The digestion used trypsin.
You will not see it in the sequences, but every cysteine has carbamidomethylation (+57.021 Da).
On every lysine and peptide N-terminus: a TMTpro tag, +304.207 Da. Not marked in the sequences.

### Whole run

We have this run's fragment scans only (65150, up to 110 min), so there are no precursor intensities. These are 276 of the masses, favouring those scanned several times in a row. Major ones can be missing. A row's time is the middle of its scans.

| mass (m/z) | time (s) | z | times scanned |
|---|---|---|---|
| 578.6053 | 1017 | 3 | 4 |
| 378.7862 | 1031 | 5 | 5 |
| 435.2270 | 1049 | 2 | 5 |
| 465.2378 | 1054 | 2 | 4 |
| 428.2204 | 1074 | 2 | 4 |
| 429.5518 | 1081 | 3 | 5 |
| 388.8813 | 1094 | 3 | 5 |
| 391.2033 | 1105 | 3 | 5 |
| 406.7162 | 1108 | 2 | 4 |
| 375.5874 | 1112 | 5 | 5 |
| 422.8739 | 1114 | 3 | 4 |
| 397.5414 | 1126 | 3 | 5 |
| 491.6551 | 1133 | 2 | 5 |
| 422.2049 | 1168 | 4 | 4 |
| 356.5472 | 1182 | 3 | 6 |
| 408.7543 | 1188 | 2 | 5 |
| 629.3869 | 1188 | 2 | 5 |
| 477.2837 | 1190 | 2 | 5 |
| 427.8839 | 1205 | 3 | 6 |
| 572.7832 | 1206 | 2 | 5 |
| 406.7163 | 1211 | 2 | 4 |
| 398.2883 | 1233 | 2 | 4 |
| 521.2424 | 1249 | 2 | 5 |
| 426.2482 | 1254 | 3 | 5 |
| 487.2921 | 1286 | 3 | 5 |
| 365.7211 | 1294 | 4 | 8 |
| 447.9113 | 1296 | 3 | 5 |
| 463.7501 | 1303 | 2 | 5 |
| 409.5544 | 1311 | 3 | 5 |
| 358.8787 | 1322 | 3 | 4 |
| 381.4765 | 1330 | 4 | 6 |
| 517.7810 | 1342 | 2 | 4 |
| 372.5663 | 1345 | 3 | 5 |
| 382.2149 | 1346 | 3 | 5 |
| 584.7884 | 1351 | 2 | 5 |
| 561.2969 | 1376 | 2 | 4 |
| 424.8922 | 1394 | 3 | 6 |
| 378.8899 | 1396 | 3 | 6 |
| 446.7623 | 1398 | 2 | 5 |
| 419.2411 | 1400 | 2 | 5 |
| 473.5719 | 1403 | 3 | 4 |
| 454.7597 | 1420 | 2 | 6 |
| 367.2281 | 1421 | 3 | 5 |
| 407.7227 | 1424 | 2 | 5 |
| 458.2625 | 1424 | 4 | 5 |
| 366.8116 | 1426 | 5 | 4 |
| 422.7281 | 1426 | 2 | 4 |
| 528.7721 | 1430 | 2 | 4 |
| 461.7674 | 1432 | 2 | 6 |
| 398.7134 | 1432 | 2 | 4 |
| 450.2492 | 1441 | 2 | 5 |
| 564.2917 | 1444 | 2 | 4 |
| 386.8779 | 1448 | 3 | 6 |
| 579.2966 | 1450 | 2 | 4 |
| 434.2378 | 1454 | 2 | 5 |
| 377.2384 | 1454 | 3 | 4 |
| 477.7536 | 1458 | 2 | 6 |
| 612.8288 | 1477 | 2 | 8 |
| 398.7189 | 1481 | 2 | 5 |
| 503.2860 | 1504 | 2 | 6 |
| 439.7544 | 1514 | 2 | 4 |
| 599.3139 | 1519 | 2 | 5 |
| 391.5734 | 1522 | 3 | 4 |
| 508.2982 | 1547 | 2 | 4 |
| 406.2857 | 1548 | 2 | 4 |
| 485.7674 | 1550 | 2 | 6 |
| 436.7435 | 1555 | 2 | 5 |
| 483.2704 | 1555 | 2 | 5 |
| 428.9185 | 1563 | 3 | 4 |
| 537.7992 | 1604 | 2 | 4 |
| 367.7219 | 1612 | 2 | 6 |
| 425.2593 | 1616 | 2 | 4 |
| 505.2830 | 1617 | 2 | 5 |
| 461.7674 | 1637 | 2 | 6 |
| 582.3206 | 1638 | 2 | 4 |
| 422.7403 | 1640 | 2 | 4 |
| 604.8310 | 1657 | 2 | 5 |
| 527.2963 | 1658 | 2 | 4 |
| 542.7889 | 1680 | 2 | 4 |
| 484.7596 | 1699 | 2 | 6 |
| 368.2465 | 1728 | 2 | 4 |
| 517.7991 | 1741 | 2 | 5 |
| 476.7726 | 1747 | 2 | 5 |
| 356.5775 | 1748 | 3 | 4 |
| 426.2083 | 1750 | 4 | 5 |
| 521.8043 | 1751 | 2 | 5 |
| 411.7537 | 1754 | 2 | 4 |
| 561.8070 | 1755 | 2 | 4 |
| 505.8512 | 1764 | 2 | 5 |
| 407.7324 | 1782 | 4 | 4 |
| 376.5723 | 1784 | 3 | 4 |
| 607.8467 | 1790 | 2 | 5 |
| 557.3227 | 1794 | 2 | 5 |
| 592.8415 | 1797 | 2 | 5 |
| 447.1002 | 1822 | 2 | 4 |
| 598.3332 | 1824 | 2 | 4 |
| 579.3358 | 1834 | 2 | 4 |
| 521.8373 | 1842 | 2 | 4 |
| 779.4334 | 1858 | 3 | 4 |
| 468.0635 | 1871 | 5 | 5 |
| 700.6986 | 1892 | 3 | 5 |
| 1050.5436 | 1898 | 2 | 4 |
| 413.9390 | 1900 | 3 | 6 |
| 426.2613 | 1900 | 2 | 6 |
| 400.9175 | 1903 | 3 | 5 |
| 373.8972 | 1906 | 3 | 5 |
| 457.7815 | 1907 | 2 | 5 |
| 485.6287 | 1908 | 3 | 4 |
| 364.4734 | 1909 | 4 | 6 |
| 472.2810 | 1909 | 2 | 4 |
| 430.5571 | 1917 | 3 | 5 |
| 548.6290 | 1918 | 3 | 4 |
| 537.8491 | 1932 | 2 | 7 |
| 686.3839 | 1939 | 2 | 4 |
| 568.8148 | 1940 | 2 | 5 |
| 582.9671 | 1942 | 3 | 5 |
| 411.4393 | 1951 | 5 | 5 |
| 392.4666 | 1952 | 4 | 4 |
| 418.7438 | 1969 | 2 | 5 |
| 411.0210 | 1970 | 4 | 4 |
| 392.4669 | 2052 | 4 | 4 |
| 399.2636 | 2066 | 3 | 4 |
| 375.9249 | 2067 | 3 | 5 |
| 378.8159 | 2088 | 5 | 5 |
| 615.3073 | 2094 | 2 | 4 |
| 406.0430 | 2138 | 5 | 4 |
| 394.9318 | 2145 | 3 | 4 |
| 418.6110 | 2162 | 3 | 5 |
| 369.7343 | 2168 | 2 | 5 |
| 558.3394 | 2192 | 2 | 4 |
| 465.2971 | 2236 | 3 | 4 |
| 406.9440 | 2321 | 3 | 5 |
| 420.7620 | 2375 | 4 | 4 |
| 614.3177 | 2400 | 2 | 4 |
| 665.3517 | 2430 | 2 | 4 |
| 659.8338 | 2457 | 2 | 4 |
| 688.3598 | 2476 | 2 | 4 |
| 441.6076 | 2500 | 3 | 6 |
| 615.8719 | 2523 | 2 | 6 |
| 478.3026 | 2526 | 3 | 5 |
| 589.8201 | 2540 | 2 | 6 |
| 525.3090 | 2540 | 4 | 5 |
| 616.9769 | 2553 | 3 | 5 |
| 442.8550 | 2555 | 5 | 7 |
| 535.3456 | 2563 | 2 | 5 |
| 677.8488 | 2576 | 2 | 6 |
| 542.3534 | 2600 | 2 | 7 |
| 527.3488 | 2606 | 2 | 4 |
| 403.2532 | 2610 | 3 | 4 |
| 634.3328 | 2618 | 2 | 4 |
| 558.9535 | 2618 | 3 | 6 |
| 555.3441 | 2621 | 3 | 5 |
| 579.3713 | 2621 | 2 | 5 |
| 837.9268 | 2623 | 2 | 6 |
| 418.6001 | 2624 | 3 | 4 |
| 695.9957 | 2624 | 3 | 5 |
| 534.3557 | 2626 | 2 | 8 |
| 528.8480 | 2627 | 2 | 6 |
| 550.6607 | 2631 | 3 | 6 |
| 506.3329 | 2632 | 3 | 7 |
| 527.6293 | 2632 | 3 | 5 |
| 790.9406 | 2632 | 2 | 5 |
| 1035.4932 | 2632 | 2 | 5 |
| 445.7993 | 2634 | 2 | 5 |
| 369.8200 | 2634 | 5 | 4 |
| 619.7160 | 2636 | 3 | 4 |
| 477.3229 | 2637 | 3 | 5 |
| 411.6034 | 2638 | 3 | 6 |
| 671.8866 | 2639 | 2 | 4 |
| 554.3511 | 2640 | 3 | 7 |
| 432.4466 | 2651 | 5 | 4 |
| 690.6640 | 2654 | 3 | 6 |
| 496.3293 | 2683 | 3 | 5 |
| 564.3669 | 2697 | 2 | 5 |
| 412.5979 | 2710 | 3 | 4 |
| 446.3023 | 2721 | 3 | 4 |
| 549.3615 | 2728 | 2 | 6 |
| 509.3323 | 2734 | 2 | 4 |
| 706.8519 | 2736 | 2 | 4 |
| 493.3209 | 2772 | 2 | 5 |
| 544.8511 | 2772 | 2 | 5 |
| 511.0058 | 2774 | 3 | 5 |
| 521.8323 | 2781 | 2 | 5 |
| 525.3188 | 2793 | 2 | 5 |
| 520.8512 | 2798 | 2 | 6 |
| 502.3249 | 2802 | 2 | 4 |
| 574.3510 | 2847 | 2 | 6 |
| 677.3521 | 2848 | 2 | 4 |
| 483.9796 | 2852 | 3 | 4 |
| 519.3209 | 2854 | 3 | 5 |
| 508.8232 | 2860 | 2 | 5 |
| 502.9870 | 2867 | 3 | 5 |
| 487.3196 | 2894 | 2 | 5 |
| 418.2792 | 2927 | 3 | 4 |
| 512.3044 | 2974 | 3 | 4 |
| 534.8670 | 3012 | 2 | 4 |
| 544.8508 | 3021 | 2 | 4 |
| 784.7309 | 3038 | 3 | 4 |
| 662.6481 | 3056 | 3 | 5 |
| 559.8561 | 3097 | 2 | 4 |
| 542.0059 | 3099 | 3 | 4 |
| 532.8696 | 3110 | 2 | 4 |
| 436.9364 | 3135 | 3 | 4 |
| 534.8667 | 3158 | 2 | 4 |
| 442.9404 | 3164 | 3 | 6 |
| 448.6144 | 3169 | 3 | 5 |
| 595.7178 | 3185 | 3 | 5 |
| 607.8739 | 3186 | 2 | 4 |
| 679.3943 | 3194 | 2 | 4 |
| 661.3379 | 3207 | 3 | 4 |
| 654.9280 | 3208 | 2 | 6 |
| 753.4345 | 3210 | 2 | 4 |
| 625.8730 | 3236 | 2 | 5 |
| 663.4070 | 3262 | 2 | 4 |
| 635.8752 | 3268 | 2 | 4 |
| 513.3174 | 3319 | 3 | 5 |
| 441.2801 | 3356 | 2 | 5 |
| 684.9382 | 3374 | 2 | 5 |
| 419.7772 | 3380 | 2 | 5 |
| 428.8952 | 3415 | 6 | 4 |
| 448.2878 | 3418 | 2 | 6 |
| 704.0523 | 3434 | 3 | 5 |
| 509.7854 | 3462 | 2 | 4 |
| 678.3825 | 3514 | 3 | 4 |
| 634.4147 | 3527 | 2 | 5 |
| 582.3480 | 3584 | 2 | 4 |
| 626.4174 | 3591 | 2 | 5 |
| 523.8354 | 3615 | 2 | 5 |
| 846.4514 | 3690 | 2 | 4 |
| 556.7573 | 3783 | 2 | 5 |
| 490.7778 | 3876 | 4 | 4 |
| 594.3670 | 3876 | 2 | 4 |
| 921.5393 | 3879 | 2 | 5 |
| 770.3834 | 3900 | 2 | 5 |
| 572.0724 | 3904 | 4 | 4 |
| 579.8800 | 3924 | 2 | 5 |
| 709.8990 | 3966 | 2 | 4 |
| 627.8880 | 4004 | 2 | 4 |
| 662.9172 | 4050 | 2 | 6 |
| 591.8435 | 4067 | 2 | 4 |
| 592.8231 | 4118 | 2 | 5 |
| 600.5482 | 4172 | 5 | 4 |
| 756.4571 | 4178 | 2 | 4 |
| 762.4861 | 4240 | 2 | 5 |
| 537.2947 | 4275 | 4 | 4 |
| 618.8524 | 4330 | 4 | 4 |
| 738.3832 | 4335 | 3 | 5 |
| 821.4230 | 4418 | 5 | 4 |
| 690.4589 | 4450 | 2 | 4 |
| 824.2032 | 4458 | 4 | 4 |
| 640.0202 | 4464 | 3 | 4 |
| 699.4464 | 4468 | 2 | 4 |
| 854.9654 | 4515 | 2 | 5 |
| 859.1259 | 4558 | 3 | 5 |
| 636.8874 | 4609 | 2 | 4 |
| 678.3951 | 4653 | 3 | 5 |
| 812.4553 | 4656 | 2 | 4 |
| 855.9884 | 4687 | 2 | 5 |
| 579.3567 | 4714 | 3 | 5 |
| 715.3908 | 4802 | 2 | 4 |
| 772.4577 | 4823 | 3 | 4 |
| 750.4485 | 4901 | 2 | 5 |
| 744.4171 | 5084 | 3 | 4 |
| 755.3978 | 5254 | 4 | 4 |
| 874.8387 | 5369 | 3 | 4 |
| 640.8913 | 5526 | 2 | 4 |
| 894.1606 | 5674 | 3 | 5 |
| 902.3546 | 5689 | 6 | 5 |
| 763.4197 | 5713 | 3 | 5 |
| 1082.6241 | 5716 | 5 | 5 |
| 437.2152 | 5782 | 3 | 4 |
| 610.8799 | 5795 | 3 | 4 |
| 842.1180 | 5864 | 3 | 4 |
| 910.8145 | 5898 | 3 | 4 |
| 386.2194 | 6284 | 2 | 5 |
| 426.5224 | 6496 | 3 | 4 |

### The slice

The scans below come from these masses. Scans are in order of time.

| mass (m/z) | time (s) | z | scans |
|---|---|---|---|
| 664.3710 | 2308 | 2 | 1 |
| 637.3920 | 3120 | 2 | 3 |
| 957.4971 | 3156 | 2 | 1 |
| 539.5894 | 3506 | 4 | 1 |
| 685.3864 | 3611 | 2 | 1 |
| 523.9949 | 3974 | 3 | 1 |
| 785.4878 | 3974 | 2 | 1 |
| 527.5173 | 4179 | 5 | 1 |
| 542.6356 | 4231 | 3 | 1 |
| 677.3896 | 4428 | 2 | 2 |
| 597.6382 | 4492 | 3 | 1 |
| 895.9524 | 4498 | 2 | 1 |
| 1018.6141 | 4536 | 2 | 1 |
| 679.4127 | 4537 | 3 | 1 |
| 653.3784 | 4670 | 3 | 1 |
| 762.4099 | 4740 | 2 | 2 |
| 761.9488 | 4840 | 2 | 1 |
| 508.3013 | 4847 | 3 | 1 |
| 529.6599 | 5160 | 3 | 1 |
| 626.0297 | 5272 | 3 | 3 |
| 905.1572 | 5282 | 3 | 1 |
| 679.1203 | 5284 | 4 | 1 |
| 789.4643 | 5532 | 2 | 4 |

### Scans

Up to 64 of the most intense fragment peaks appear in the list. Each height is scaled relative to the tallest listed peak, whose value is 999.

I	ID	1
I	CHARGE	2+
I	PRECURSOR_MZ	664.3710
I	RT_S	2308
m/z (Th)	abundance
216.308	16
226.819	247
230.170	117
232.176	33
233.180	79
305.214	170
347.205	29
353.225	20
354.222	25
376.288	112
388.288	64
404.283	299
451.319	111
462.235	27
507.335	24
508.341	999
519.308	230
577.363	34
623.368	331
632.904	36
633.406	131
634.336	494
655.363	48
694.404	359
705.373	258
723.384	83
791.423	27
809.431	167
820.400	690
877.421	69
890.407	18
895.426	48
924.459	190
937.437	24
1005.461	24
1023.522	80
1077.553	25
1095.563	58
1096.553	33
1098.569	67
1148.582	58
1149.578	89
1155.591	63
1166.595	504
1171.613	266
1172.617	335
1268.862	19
Identified fragments: {"451.319": "y1", "508.341": "y2", "623.368": "y3", "694.404": "y4", "809.431": "y5", "924.459": "y6", "404.283": "b1", "519.308": "b2", "634.336": "b3", "705.373": "b4", "820.400": "b5", "877.421": "b6", "791.423": "y5-H2O", "376.288": "a1", "655.363": "prec-H2O^2", "305.214": "tag ion"}
Candidates:
1. VDDAN(+0.98)GK: 99%

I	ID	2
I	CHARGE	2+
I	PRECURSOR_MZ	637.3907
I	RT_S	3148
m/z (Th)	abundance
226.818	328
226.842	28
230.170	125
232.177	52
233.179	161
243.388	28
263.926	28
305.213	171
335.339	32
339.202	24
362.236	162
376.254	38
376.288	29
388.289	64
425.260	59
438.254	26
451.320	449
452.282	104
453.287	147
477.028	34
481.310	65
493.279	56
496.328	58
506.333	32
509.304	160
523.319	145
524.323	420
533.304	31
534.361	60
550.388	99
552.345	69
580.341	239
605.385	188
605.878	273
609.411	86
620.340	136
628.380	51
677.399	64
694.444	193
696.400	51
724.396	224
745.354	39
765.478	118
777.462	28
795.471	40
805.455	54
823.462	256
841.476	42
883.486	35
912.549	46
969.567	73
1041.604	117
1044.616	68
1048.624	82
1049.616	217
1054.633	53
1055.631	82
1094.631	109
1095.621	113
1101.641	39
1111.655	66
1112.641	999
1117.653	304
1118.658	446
Identified fragments: {"451.320": "y1", "550.388": "y2", "694.444": "y4", "765.478": "y5", "912.549": "y6", "362.236": "b1", "509.304": "b2", "580.341": "b3", "724.396": "b5", "823.462": "b6", "805.455": "b6-H2O", "481.310": "a2", "552.345": "a3", "696.400": "a5", "795.471": "a6", "628.380": "prec-H2O^2", "305.213": "tag ion"}
Candidates:
1. GFAGSVK: 98%

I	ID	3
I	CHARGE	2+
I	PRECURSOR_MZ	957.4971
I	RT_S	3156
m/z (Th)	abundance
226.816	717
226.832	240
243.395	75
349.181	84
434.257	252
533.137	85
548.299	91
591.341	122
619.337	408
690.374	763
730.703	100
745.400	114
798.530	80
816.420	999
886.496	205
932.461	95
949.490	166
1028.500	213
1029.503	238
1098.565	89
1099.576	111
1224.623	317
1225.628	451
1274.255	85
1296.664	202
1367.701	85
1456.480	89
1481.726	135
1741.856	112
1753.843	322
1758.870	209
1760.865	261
Identified fragments: {"349.181": "y3", "816.420": "y8", "1028.500": "y10", "1224.623": "y12", "434.257": "b1", "548.299": "b2", "619.337": "b3", "690.374": "b4", "886.496": "b6", "1098.565": "b8", "591.341": "a3", "1029.503": "y10+i", "1099.576": "b8+i", "1225.628": "y12+i"}
Candidates:
1. ENAAPVPDAPLGESSR: 90%

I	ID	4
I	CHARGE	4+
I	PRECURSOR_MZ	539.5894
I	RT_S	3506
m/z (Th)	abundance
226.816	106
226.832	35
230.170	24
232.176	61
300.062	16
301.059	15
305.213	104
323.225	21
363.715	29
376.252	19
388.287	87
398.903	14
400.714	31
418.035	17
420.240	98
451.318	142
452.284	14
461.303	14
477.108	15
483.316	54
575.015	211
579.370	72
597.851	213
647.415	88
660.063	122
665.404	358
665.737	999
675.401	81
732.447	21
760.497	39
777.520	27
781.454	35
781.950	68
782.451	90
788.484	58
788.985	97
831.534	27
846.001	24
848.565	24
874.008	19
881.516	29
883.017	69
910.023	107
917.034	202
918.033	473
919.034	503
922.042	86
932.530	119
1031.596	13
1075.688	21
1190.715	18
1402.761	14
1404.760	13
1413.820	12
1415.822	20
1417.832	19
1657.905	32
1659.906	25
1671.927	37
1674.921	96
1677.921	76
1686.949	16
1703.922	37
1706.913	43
Identified fragments: {"451.318": "y1", "777.520": "y4", "848.565": "y5", "1075.688": "y7", "1190.715": "y8", "579.370": "y10^3", "420.240": "b1", "483.316": "b3^2", "597.851": "b5^2", "647.415": "y3-NH3", "760.497": "y4-NH3", "831.534": "y5-NH3", "305.213": "tag ion"}
Candidates:
1. DLKDNIALGRK: 90%

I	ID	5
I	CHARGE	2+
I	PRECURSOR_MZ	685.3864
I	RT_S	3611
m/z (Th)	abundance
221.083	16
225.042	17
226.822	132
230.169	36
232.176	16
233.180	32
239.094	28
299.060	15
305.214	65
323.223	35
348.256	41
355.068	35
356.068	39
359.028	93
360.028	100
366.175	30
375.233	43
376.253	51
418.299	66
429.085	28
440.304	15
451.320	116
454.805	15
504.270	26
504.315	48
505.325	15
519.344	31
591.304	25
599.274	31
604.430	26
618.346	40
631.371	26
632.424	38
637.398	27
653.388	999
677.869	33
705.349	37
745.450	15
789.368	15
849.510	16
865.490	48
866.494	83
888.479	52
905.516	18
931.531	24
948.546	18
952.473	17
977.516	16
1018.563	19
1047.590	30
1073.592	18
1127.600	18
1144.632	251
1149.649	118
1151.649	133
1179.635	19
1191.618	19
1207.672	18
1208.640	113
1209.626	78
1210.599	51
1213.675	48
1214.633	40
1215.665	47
Identified fragments: {"375.233": "y3", "504.270": "y4", "591.304": "y5", "952.473": "y8", "418.299": "b1", "519.344": "b2", "632.424": "b3", "866.494": "b5", "888.479": "y8-CH4SO", "931.531": "b6-CH4SO", "977.516": "b6-H2O", "1018.563": "b7-CH4SO", "604.430": "a3", "653.388": "prec-CH4SO^2", "305.214": "tag ion"}
Candidates:
1. LTLM(+15.99)SESLR: 90%

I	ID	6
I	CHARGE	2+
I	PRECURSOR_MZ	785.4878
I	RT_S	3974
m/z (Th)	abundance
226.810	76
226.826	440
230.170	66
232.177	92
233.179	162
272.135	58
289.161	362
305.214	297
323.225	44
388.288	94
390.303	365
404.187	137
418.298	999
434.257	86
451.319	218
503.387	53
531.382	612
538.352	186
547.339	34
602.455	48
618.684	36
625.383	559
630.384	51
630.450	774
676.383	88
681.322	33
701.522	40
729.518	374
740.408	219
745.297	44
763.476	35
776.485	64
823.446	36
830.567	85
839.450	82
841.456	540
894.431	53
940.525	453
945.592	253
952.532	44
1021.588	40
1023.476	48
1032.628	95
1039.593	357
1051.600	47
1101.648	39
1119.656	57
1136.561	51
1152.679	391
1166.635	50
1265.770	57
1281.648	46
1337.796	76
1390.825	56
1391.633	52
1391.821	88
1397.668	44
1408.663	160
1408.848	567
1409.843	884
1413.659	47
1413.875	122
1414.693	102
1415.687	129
Identified fragments: {"451.319": "y1", "538.352": "y2", "625.383": "y3", "740.408": "y4", "841.456": "y5", "940.525": "y6", "1039.593": "y7", "1152.679": "y8", "418.298": "b1", "531.382": "b2", "630.450": "b3", "729.518": "b4", "830.567": "b5", "945.592": "b6", "1032.628": "b7", "1119.656": "b8", "823.446": "y5-H2O", "1021.588": "y7-H2O", "1101.648": "b8-H2O", "390.303": "a1", "503.387": "a2", "602.455": "a3", "701.522": "a4", "776.485": "prec-H2O^2", "305.214": "tag ion"}
Candidates:
1. IIVVTDSSK: 99%
Likely also present: EIEYLVDDNR [z=2] - y2 289.161, y3 404.187, b2 547.339, b3 676.383, b4 839.450, y7 894.431, b5 952.532, y8 1023.476, b6 1051.600, y9 1136.561, b8 1281.648

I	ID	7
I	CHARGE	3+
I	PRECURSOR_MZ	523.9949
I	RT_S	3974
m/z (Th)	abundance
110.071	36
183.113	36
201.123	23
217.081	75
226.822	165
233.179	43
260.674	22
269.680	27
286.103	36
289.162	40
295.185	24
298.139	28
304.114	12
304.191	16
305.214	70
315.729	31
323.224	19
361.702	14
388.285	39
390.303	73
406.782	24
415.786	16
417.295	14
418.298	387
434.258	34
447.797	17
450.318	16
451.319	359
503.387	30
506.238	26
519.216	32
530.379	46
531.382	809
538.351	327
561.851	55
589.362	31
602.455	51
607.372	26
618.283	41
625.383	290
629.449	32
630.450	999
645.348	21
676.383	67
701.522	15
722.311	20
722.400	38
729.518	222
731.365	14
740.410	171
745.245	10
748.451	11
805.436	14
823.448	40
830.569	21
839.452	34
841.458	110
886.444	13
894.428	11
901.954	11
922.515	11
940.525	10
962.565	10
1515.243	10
Same neutral mass as scan 6, in a different charge state and at about the same time. Recurring here: scan 6's b4, b5, y1, y2, y3, y4, y5 and y6.
Identified fragments: {"451.319": "y1", "538.351": "y2", "269.680": "y2^2", "625.383": "y3", "740.410": "y4", "841.458": "y5", "940.525": "y6", "418.298": "b1", "531.382": "b2", "630.450": "b3", "729.518": "b4", "830.569": "b5", "260.674": "y2-H2O^2", "607.372": "y3-H2O", "304.191": "y3-H2O^2", "722.400": "y4-H2O", "361.702": "y4-H2O^2", "823.448": "y5-H2O", "922.515": "y6-H2O", "390.303": "a1", "503.387": "a2", "602.455": "a3", "701.522": "a4", "183.113": "int VT-H2O", "201.123": "int VT", "217.081": "int TD", "286.103": "int TDS-H2O", "304.114": "int TDS", "305.214": "tag ion"}
Candidates:
1. IIVVTDSSK: 99%
Likely also present: EIEYLVDDNR [z=3] - y2 289.162, y4 519.216, y5 618.283, b3 676.383, y6 731.365, y7 894.428

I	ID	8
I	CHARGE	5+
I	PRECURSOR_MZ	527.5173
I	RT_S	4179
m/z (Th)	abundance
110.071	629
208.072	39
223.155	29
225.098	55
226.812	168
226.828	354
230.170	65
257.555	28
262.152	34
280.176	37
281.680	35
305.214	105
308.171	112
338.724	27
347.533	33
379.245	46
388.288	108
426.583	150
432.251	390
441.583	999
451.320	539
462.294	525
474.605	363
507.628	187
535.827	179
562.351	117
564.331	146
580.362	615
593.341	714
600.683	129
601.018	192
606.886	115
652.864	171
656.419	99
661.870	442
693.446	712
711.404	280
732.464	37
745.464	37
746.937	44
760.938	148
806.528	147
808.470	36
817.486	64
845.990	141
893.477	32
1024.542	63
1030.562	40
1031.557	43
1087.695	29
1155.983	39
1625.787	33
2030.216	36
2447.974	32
Identified fragments: {"451.320": "y1", "580.362": "y2", "693.446": "y3", "806.528": "y4", "606.886": "y8^2", "656.419": "y9^2", "462.294": "b3^2", "535.827": "b4^2", "593.341": "b5^2", "661.870": "b6^2", "441.583": "b6^3", "711.404": "b7^2", "474.605": "b7^3", "760.938": "b8^2", "507.628": "b8^3", "817.486": "b9^2", "845.990": "b10^2", "564.331": "b10^3", "562.351": "y2-H2O", "281.680": "y2-H2O^2", "652.864": "b6-H2O^2", "808.470": "b9-H2O^2", "308.171": "int IGH", "110.071": "immonium H", "305.214": "tag ion"}
Candidates:
1. AKDFN(+0.98)HVVIGHILEK: 99%

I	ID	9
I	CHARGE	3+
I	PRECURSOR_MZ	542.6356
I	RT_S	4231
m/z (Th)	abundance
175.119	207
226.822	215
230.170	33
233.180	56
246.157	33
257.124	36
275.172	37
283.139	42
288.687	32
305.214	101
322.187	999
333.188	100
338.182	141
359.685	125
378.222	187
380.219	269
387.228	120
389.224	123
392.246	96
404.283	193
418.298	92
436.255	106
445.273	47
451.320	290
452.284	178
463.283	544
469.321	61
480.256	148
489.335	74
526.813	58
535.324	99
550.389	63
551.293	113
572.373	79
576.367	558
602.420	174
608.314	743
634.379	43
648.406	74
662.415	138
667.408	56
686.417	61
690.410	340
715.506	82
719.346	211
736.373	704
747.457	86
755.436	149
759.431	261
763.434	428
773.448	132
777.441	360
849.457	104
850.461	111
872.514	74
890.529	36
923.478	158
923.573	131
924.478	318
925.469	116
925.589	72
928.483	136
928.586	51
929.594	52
Identified fragments: {"175.119": "y1", "246.157": "y2", "333.188": "y3", "480.256": "y4", "551.293": "y5", "608.314": "y6", "736.373": "y7", "849.457": "y8", "392.246": "b1", "463.283": "b2", "576.367": "b3", "690.410": "b4", "777.441": "b5", "890.529": "b6", "719.346": "y7-NH3", "359.685": "y7-H2O^2", "445.273": "b2-H2O", "759.431": "b5-H2O", "872.514": "b6-H2O", "662.415": "a4", "257.124": "int QGA", "305.214": "tag ion", "850.461": "y8+i"}
Candidates:
1. SALNSLQGAFSAR: 99%

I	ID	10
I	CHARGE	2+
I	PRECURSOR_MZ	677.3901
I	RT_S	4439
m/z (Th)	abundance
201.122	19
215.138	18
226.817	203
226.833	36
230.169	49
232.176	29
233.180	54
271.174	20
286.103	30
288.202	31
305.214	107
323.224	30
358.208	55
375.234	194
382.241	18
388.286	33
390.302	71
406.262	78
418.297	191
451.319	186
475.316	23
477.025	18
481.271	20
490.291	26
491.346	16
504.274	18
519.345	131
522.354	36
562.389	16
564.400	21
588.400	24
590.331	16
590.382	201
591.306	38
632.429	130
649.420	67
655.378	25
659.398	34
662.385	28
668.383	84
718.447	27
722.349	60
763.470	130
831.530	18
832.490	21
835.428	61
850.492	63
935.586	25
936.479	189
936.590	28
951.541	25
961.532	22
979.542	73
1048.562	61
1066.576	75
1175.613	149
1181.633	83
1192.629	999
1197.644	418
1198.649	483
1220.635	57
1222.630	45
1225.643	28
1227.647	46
Against scan 5, the neutral mass is about 15.99 Da lighter. Shared peaks include scan 5's b1, b2, b3, y3, y4 and y5. Shifted by that mass: that scan's b5 to 850.492, y8 to 936.479.
Identified fragments: {"288.202": "y2", "375.234": "y3", "504.274": "y4", "591.306": "y5", "722.349": "y6", "835.428": "y7", "936.479": "y8", "418.297": "b1", "519.345": "b2", "632.429": "b3", "763.470": "b4", "850.492": "b5", "979.542": "b6", "1066.576": "b7", "271.174": "y2-NH3", "358.208": "y3-NH3", "832.490": "b5-H2O", "961.532": "b6-H2O", "1048.562": "b7-H2O", "390.302": "a1", "491.346": "a2", "668.383": "prec-H2O^2", "305.214": "tag ion"}
Candidates:
1. LTLMSESLR: 99%

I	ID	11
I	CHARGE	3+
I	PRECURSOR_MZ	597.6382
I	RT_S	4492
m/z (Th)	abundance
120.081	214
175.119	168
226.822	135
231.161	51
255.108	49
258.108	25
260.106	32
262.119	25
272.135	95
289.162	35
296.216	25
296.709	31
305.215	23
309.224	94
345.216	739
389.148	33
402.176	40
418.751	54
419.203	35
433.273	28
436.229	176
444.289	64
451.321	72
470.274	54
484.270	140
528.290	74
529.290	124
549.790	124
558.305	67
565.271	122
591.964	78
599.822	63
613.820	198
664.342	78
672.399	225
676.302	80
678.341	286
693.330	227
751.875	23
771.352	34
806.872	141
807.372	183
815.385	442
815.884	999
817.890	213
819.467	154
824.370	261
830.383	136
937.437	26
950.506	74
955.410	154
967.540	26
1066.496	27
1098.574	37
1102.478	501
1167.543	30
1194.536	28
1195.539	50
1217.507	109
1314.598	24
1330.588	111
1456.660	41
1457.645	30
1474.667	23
Identified fragments: {"175.119": "y1", "289.162": "y2", "436.229": "y3", "565.271": "y4", "693.330": "y5", "824.370": "y6", "955.410": "y7", "1102.478": "y8", "1217.507": "y9", "1330.588": "y10", "231.161": "b1^2", "345.216": "b3^2", "418.751": "b4^2", "967.540": "b5", "484.270": "b5^2", "1098.574": "b6", "549.790": "b6^2", "613.820": "b7^2", "678.341": "b8^2", "751.875": "b9^2", "272.135": "y2-NH3", "419.203": "y3-NH3", "676.302": "y5-NH3", "672.399": "b3-NH3", "819.467": "b4-NH3", "950.506": "b5-NH3", "591.964": "prec-NH3^3", "258.108": "int QE", "260.106": "int MQ", "262.119": "int FN", "389.148": "int MQE", "120.081": "immonium F", "305.215": "tag ion"}
Candidates:
1. RLDFMMQEFNR: 99%

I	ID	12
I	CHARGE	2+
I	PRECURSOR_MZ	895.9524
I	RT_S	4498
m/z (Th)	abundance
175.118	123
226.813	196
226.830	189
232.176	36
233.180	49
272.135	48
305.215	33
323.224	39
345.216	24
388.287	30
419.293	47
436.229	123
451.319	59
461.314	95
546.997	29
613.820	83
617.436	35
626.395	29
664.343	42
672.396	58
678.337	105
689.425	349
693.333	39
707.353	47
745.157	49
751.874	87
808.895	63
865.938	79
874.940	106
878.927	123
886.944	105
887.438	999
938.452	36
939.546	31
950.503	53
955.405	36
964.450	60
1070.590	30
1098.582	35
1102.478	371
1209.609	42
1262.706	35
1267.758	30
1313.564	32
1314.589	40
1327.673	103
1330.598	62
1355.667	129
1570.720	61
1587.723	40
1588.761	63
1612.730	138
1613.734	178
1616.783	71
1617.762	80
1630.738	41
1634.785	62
Same neutral mass as scan 11, at another charge and at about the same time. Recurring here: scan 11's b8^2, b9^2, y1, y3, y5, y7, y8 and y10.
Identified fragments: {"175.118": "y1", "436.229": "y3", "693.333": "y5", "955.405": "y7", "1102.478": "y8", "1330.598": "y10", "461.314": "b1", "689.425": "b3", "1098.582": "b6", "613.820": "b7^2", "1355.667": "b8", "678.337": "b8^2", "751.874": "b9^2", "1616.783": "b10", "808.895": "b10^2", "272.135": "y2-NH3", "1313.564": "y10-NH3", "672.396": "b3-NH3", "950.503": "b5-NH3", "1209.609": "b7-NH3", "1327.673": "a8", "886.944": "prec-H2O^2", "887.438": "prec-NH3^2", "305.215": "tag ion"}
Candidates:
1. RLDFMMQEFNR: 99%

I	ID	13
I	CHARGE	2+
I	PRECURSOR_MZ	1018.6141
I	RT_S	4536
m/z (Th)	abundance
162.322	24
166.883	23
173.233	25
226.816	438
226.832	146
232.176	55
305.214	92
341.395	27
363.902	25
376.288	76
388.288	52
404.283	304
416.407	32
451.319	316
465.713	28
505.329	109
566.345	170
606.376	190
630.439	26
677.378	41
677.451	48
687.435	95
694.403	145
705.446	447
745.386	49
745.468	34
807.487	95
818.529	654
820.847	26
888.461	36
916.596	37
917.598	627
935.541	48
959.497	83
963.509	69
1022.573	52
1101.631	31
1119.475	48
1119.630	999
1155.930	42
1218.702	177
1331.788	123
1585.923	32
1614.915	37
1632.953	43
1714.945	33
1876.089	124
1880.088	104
Identified fragments: {"451.319": "y1", "566.345": "y2", "694.403": "y3", "807.487": "y4", "935.541": "y5", "1022.573": "y6", "1119.630": "y7", "1218.702": "y8", "1331.788": "y9", "1632.953": "y12", "404.283": "b1", "505.329": "b2", "606.376": "b3", "705.446": "b4", "818.529": "b5", "917.598": "b6", "1585.923": "b12", "677.378": "y3-NH3", "1101.631": "y7-H2O", "687.435": "b4-H2O", "376.288": "a1", "677.451": "a4", "305.214": "tag ion"}
Candidates:
1. VTTVLVPSQLQDK: 99%

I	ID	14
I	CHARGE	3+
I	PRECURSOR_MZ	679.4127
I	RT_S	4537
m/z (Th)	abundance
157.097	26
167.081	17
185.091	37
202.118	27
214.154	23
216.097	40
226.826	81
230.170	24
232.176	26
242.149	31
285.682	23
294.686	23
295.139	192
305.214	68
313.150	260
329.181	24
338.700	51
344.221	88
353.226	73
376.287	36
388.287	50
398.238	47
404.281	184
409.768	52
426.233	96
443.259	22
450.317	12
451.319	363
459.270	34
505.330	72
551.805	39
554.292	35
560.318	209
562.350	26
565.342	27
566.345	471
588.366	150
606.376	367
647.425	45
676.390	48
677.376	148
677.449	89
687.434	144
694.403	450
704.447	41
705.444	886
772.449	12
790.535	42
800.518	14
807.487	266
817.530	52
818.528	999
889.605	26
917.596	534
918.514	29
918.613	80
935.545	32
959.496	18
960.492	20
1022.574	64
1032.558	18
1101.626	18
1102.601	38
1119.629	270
Same neutral mass as scan 13, in a different charge state and at about the same time. The peaks in common include that scan's b6, y1, y2, y3, y4, y5, y6 and y7.
Identified fragments: {"451.319": "y1", "566.345": "y2", "694.403": "y3", "807.487": "y4", "935.545": "y5", "1022.574": "y6", "1119.629": "y7", "560.318": "y7^2", "404.281": "b1", "505.330": "b2", "606.376": "b3", "705.444": "b4", "818.528": "b5", "917.596": "b6", "676.390": "y3-H2O", "677.376": "y3-NH3", "338.700": "y3-H2O^2", "918.514": "y5-NH3", "459.270": "y5-H2O^2", "1101.626": "y7-H2O", "1102.601": "y7-NH3", "551.805": "y7-NH3^2", "588.366": "b3-H2O", "687.434": "b4-H2O", "800.518": "b5-H2O", "376.287": "a1", "677.449": "a4", "790.535": "a5", "889.605": "a6", "157.097": "int PS-CO", "167.081": "int PS-H2O", "185.091": "int PS", "214.154": "int QL-CO", "216.097": "int SQ", "242.149": "int QL", "295.139": "int PSQ-H2O", "313.150": "int PSQ", "329.181": "int SQL", "426.233": "int PSQL", "554.292": "int PSQLQ", "305.214": "tag ion"}
Candidates:
1. VTTVLVPSQLQDK: 99%

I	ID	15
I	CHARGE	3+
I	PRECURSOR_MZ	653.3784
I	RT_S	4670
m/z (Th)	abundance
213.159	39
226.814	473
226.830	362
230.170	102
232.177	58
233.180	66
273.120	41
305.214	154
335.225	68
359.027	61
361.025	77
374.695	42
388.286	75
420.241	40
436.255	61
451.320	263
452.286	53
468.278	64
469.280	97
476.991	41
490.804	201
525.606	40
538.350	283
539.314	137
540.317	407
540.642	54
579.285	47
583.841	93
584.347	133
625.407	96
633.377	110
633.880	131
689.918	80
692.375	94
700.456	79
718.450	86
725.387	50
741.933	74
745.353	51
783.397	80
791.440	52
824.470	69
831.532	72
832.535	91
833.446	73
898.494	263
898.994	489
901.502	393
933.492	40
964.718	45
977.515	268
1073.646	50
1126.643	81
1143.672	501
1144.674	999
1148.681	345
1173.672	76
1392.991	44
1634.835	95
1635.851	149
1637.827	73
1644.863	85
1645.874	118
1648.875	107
Identified fragments: {"579.285": "y5", "692.375": "y6", "791.440": "y7", "977.515": "y8", "490.804": "b3^2", "583.841": "b4^2", "633.377": "b5^2", "689.918": "b6^2", "273.120": "y2-NH3", "1148.681": "b4-H2O", "305.214": "tag ion", "584.347": "b4^2+i", "633.880": "b5^2+i"}
Candidates:
1. QKDWVLAFADR via the M+1 peak: 45%
2. another sequence or form: 55%

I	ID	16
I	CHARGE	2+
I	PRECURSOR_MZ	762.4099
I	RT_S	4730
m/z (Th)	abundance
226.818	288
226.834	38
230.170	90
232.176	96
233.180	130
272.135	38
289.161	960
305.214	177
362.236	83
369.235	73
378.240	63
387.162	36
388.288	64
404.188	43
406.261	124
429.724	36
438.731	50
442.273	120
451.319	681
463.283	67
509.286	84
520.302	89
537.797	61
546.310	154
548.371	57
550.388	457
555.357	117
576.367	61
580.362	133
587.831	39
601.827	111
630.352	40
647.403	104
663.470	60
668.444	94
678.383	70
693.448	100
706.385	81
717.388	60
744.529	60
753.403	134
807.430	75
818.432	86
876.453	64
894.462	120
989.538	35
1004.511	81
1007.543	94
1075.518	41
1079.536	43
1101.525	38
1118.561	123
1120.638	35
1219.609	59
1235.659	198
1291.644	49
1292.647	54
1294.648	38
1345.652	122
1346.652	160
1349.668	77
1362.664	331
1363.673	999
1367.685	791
Identified fragments: {"289.161": "y3", "404.188": "y4", "630.352": "y6", "717.388": "y7", "818.432": "y8", "1004.511": "y9", "1118.561": "y10", "406.261": "b1", "520.302": "b2", "706.385": "b3", "807.430": "b4", "894.462": "b5", "1007.543": "b6", "1120.638": "b7", "1235.659": "b8", "272.135": "y3-NH3", "387.162": "y4-NH3", "1101.525": "y10-NH3", "876.453": "b5-H2O", "989.538": "b6-H2O", "678.383": "a3", "753.403": "prec-H2O^2", "305.214": "tag ion"}
Candidates:
1. TNWTSLLN(+0.98)GGR: 99%

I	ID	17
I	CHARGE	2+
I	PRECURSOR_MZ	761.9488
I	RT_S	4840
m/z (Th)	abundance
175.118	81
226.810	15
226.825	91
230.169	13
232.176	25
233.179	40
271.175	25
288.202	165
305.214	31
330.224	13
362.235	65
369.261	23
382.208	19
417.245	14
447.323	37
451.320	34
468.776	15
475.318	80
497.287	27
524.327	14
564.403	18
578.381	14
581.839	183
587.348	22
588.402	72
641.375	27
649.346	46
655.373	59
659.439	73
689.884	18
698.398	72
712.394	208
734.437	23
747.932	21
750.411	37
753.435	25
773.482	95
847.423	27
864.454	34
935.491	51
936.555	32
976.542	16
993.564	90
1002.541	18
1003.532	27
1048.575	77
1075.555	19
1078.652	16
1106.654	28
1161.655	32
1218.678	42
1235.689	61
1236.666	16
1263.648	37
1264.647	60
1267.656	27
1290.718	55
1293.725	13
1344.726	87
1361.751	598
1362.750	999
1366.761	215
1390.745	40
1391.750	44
Identified fragments: {"175.118": "y1", "288.202": "y2", "417.245": "y3", "587.348": "y5", "750.411": "y6", "864.454": "y7", "935.491": "y8", "1048.575": "y9", "1161.655": "y10", "362.235": "b1", "475.318": "b2", "588.402": "b3", "659.439": "b4", "773.482": "b5", "993.564": "b7", "1106.654": "b8", "1235.689": "b9", "271.175": "y2-NH3", "847.423": "y7-NH3", "976.542": "b7-NH3", "447.323": "a2", "1078.652": "a8", "753.435": "prec-NH3^2", "305.214": "tag ion"}
Candidates:
1. GILANYGIELR: 99%

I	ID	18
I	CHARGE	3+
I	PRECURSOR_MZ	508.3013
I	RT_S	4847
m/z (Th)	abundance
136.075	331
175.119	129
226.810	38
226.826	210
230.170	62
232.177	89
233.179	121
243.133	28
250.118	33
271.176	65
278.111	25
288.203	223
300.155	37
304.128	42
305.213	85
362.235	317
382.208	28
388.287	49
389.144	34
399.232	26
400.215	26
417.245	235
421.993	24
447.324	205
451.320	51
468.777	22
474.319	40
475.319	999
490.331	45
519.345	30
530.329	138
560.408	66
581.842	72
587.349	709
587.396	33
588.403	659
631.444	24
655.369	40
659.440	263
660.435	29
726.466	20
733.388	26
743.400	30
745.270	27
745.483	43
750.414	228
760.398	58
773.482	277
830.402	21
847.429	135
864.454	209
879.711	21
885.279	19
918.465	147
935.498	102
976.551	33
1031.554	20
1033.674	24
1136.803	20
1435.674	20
The same neutral mass as scan 17, at another charge and at about the same time. The peaks in common include that scan's b5, y1, y2, y3, y5, y6, y7 and y8.
Identified fragments: {"175.119": "y1", "288.203": "y2", "417.245": "y3", "530.329": "y4", "587.349": "y5", "750.414": "y6", "864.454": "y7", "935.498": "y8", "362.235": "b1", "475.319": "b2", "588.403": "b3", "659.440": "b4", "773.482": "b5", "271.176": "y2-NH3", "399.232": "y3-H2O", "400.215": "y3-NH3", "733.388": "y6-NH3", "847.429": "y7-NH3", "918.465": "y8-NH3", "1031.554": "y9-NH3", "447.324": "a2", "560.408": "a3", "631.444": "a4", "745.483": "a5", "243.133": "int IE", "250.118": "int NY-CO", "278.111": "int NY", "300.155": "int GIE", "136.075": "immonium Y", "305.213": "tag ion"}
Candidates:
1. GILANYGIELR: 99%

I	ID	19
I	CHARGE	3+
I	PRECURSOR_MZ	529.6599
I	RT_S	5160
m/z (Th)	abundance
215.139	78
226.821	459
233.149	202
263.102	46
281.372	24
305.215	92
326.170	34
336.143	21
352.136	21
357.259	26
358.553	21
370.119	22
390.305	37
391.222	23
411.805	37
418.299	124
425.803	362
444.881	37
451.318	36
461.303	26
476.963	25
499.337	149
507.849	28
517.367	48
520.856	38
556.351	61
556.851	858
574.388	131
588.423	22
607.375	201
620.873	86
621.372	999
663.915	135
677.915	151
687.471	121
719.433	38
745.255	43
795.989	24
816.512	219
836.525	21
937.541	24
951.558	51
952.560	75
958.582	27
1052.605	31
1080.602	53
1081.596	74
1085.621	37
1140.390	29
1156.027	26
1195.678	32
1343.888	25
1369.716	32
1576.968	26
Identified fragments: {"233.149": "y2", "418.299": "b1", "425.803": "b2^2", "499.337": "b3^2", "556.851": "b4^2", "621.372": "b5^2", "677.915": "b6^2", "215.139": "y2-H2O", "719.433": "b7-H2O^2", "390.305": "a1", "263.102": "int FD", "305.215": "tag ion"}
Candidates:
1. LKFDELTL: 75%
2. LKFDELTI: 20%
Leucine and isoleucine cannot be told apart here.

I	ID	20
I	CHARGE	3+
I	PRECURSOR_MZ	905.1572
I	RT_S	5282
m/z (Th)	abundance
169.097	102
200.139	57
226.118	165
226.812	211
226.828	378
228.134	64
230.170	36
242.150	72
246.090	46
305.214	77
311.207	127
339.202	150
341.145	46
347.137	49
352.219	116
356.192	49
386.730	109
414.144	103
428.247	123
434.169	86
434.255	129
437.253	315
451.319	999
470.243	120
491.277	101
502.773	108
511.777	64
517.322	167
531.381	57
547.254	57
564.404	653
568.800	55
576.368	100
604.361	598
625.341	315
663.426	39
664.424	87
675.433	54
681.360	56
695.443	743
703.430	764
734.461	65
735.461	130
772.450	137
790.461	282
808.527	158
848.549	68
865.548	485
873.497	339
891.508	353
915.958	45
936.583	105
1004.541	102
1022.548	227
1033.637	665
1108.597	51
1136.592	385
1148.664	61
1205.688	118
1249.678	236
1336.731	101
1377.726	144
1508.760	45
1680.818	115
Identified fragments: {"451.319": "y1", "564.404": "y2", "695.443": "y3", "808.527": "y4", "865.548": "y5", "936.583": "y6", "1033.637": "y7", "517.322": "y7^2", "1148.664": "y8", "1205.688": "y9", "1336.731": "y10", "434.255": "b1", "491.277": "b2", "604.361": "b3", "703.430": "b4", "790.461": "b5", "891.508": "b6", "1022.548": "b7", "1136.592": "b8", "1249.678": "b9", "1377.726": "b10", "1508.760": "b11", "1680.818": "b13", "772.450": "b5-H2O", "873.497": "b6-H2O", "1004.541": "b7-H2O", "576.368": "a3", "675.433": "a4", "1108.597": "a8", "169.097": "int PA", "200.139": "int NL-CO", "226.118": "int PAG", "228.134": "int NL", "242.150": "int LQ", "246.090": "int MN", "339.202": "int PAGL", "341.145": "int GDPA", "347.137": "int TMN", "356.192": "int NLQ", "434.169": "int STMN", "470.243": "int PAGLM", "305.214": "tag ion"}
Candidates:
1. EGLVSTMNLQMGDPAGLMIK: 99%

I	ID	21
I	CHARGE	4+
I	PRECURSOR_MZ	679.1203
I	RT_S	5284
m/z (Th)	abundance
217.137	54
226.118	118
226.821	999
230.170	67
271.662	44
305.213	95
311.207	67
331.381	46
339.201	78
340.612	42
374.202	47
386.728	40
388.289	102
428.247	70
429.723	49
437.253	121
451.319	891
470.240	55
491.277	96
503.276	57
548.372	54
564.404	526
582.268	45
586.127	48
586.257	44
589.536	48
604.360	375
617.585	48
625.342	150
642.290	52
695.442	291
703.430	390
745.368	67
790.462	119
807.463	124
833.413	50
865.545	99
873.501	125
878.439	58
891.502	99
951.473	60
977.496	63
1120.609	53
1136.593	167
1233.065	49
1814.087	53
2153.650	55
Same neutral mass as scan 20, at another charge and at about the same time. Shared peaks include that scan's b4, b5, b6, b8, y1, y2, y3 and y5.
Identified fragments: {"451.319": "y1", "564.404": "y2", "695.442": "y3", "865.545": "y5", "491.277": "b2", "604.360": "b3", "703.430": "b4", "790.462": "b5", "891.502": "b6", "1136.593": "b8", "873.501": "b6-H2O", "226.118": "int PAG", "339.201": "int PAGL", "470.240": "int PAGLM", "305.213": "tag ion"}
Candidates:
1. EGLVSTMNLQMGDPAGLMIK: 99%

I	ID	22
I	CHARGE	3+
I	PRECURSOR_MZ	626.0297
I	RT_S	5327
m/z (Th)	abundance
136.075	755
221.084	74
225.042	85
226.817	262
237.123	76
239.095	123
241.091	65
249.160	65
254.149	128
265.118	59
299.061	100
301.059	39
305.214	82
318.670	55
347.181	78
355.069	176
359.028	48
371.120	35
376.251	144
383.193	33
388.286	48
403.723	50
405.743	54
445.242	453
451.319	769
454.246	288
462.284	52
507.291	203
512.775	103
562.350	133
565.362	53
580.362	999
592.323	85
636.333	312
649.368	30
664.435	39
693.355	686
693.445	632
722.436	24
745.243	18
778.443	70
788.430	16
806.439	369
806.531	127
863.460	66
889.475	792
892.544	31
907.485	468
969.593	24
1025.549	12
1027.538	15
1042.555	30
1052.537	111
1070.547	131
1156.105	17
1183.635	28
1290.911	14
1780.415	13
Identified fragments: {"451.319": "y1", "580.362": "y2", "693.445": "y3", "806.531": "y4", "969.593": "y5", "376.251": "b1", "507.291": "b2", "636.333": "b3", "693.355": "b4", "806.439": "b5", "907.485": "b6", "1070.547": "b7", "1183.635": "b8", "562.350": "y2-H2O", "788.430": "b5-H2O", "889.475": "b6-H2O", "1052.537": "b7-H2O", "778.443": "a5", "1042.555": "a7", "237.123": "int TY-CO", "265.118": "int TY", "136.075": "immonium Y", "305.214": "tag ion"}
Candidates:
1. AMEGLTYLLEK: 99%

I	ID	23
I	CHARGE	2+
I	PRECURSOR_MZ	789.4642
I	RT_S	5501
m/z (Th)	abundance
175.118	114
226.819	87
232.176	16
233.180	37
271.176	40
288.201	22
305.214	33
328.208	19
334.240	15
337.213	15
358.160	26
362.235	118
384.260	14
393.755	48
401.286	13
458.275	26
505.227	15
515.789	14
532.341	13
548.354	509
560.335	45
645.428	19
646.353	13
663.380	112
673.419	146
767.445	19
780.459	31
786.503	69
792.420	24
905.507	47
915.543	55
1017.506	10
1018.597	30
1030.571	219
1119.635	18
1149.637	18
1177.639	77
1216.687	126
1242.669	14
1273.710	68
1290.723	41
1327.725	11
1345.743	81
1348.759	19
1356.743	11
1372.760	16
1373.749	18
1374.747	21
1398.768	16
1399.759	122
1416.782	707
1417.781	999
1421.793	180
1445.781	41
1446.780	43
Identified fragments: {"175.118": "y1", "288.201": "y2", "401.286": "y3", "548.354": "y4", "663.380": "y5", "792.420": "y6", "905.507": "y7", "1018.597": "y8", "1119.635": "y9", "1216.687": "y10", "362.235": "b1", "560.335": "b3", "673.419": "b4", "786.503": "b5", "915.543": "b6", "1030.571": "b7", "1177.639": "b8", "1290.723": "b9", "271.176": "y2-NH3", "384.260": "y3-NH3", "646.353": "y5-NH3", "334.240": "a1", "532.341": "a3", "645.428": "a4", "1149.637": "a8", "780.459": "prec-H2O^2", "358.160": "int LED", "505.227": "int LEDF", "305.214": "tag ion"}
Candidates:
1. GPTLLEDFILR: 99%

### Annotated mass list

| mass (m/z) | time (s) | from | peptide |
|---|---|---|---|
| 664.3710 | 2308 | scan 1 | VDDAN(+0.98)GK |
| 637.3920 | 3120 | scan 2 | GFAGSVK |
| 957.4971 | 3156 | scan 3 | ENAAPVPDAPLGESSR |
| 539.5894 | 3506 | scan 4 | DLKDNIALGRK |
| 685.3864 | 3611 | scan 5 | LTLM(+15.99)SESLR |
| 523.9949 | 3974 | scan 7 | IIVVTDSSK |
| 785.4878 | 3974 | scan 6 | IIVVTDSSK |
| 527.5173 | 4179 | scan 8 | AKDFN(+0.98)HVVIGHILEK |
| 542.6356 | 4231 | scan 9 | SALNSLQGAFSAR |
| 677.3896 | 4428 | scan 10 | LTLMSESLR |
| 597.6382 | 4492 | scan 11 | RLDFMMQEFNR |
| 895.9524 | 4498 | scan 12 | RLDFMMQEFNR |
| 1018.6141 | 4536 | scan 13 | VTTVLVPSQLQDK |
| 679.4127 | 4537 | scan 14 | VTTVLVPSQLQDK |
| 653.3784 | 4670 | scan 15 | QKDWVLAFADR via the M+1 peak (only a guess) |
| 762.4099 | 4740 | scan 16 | TNWTSLLN(+0.98)GGR |
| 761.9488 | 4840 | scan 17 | GILANYGIELR |
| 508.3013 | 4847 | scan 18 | GILANYGIELR |
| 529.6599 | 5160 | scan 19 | LKFDELTL (I or L uncertain) |
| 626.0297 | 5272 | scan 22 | AMEGLTYLLEK |
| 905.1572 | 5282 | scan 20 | EGLVSTMNLQMGDPAGLMIK |
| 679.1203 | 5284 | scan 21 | EGLVSTMNLQMGDPAGLMIK |
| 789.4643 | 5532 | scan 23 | GPTLLEDFILR |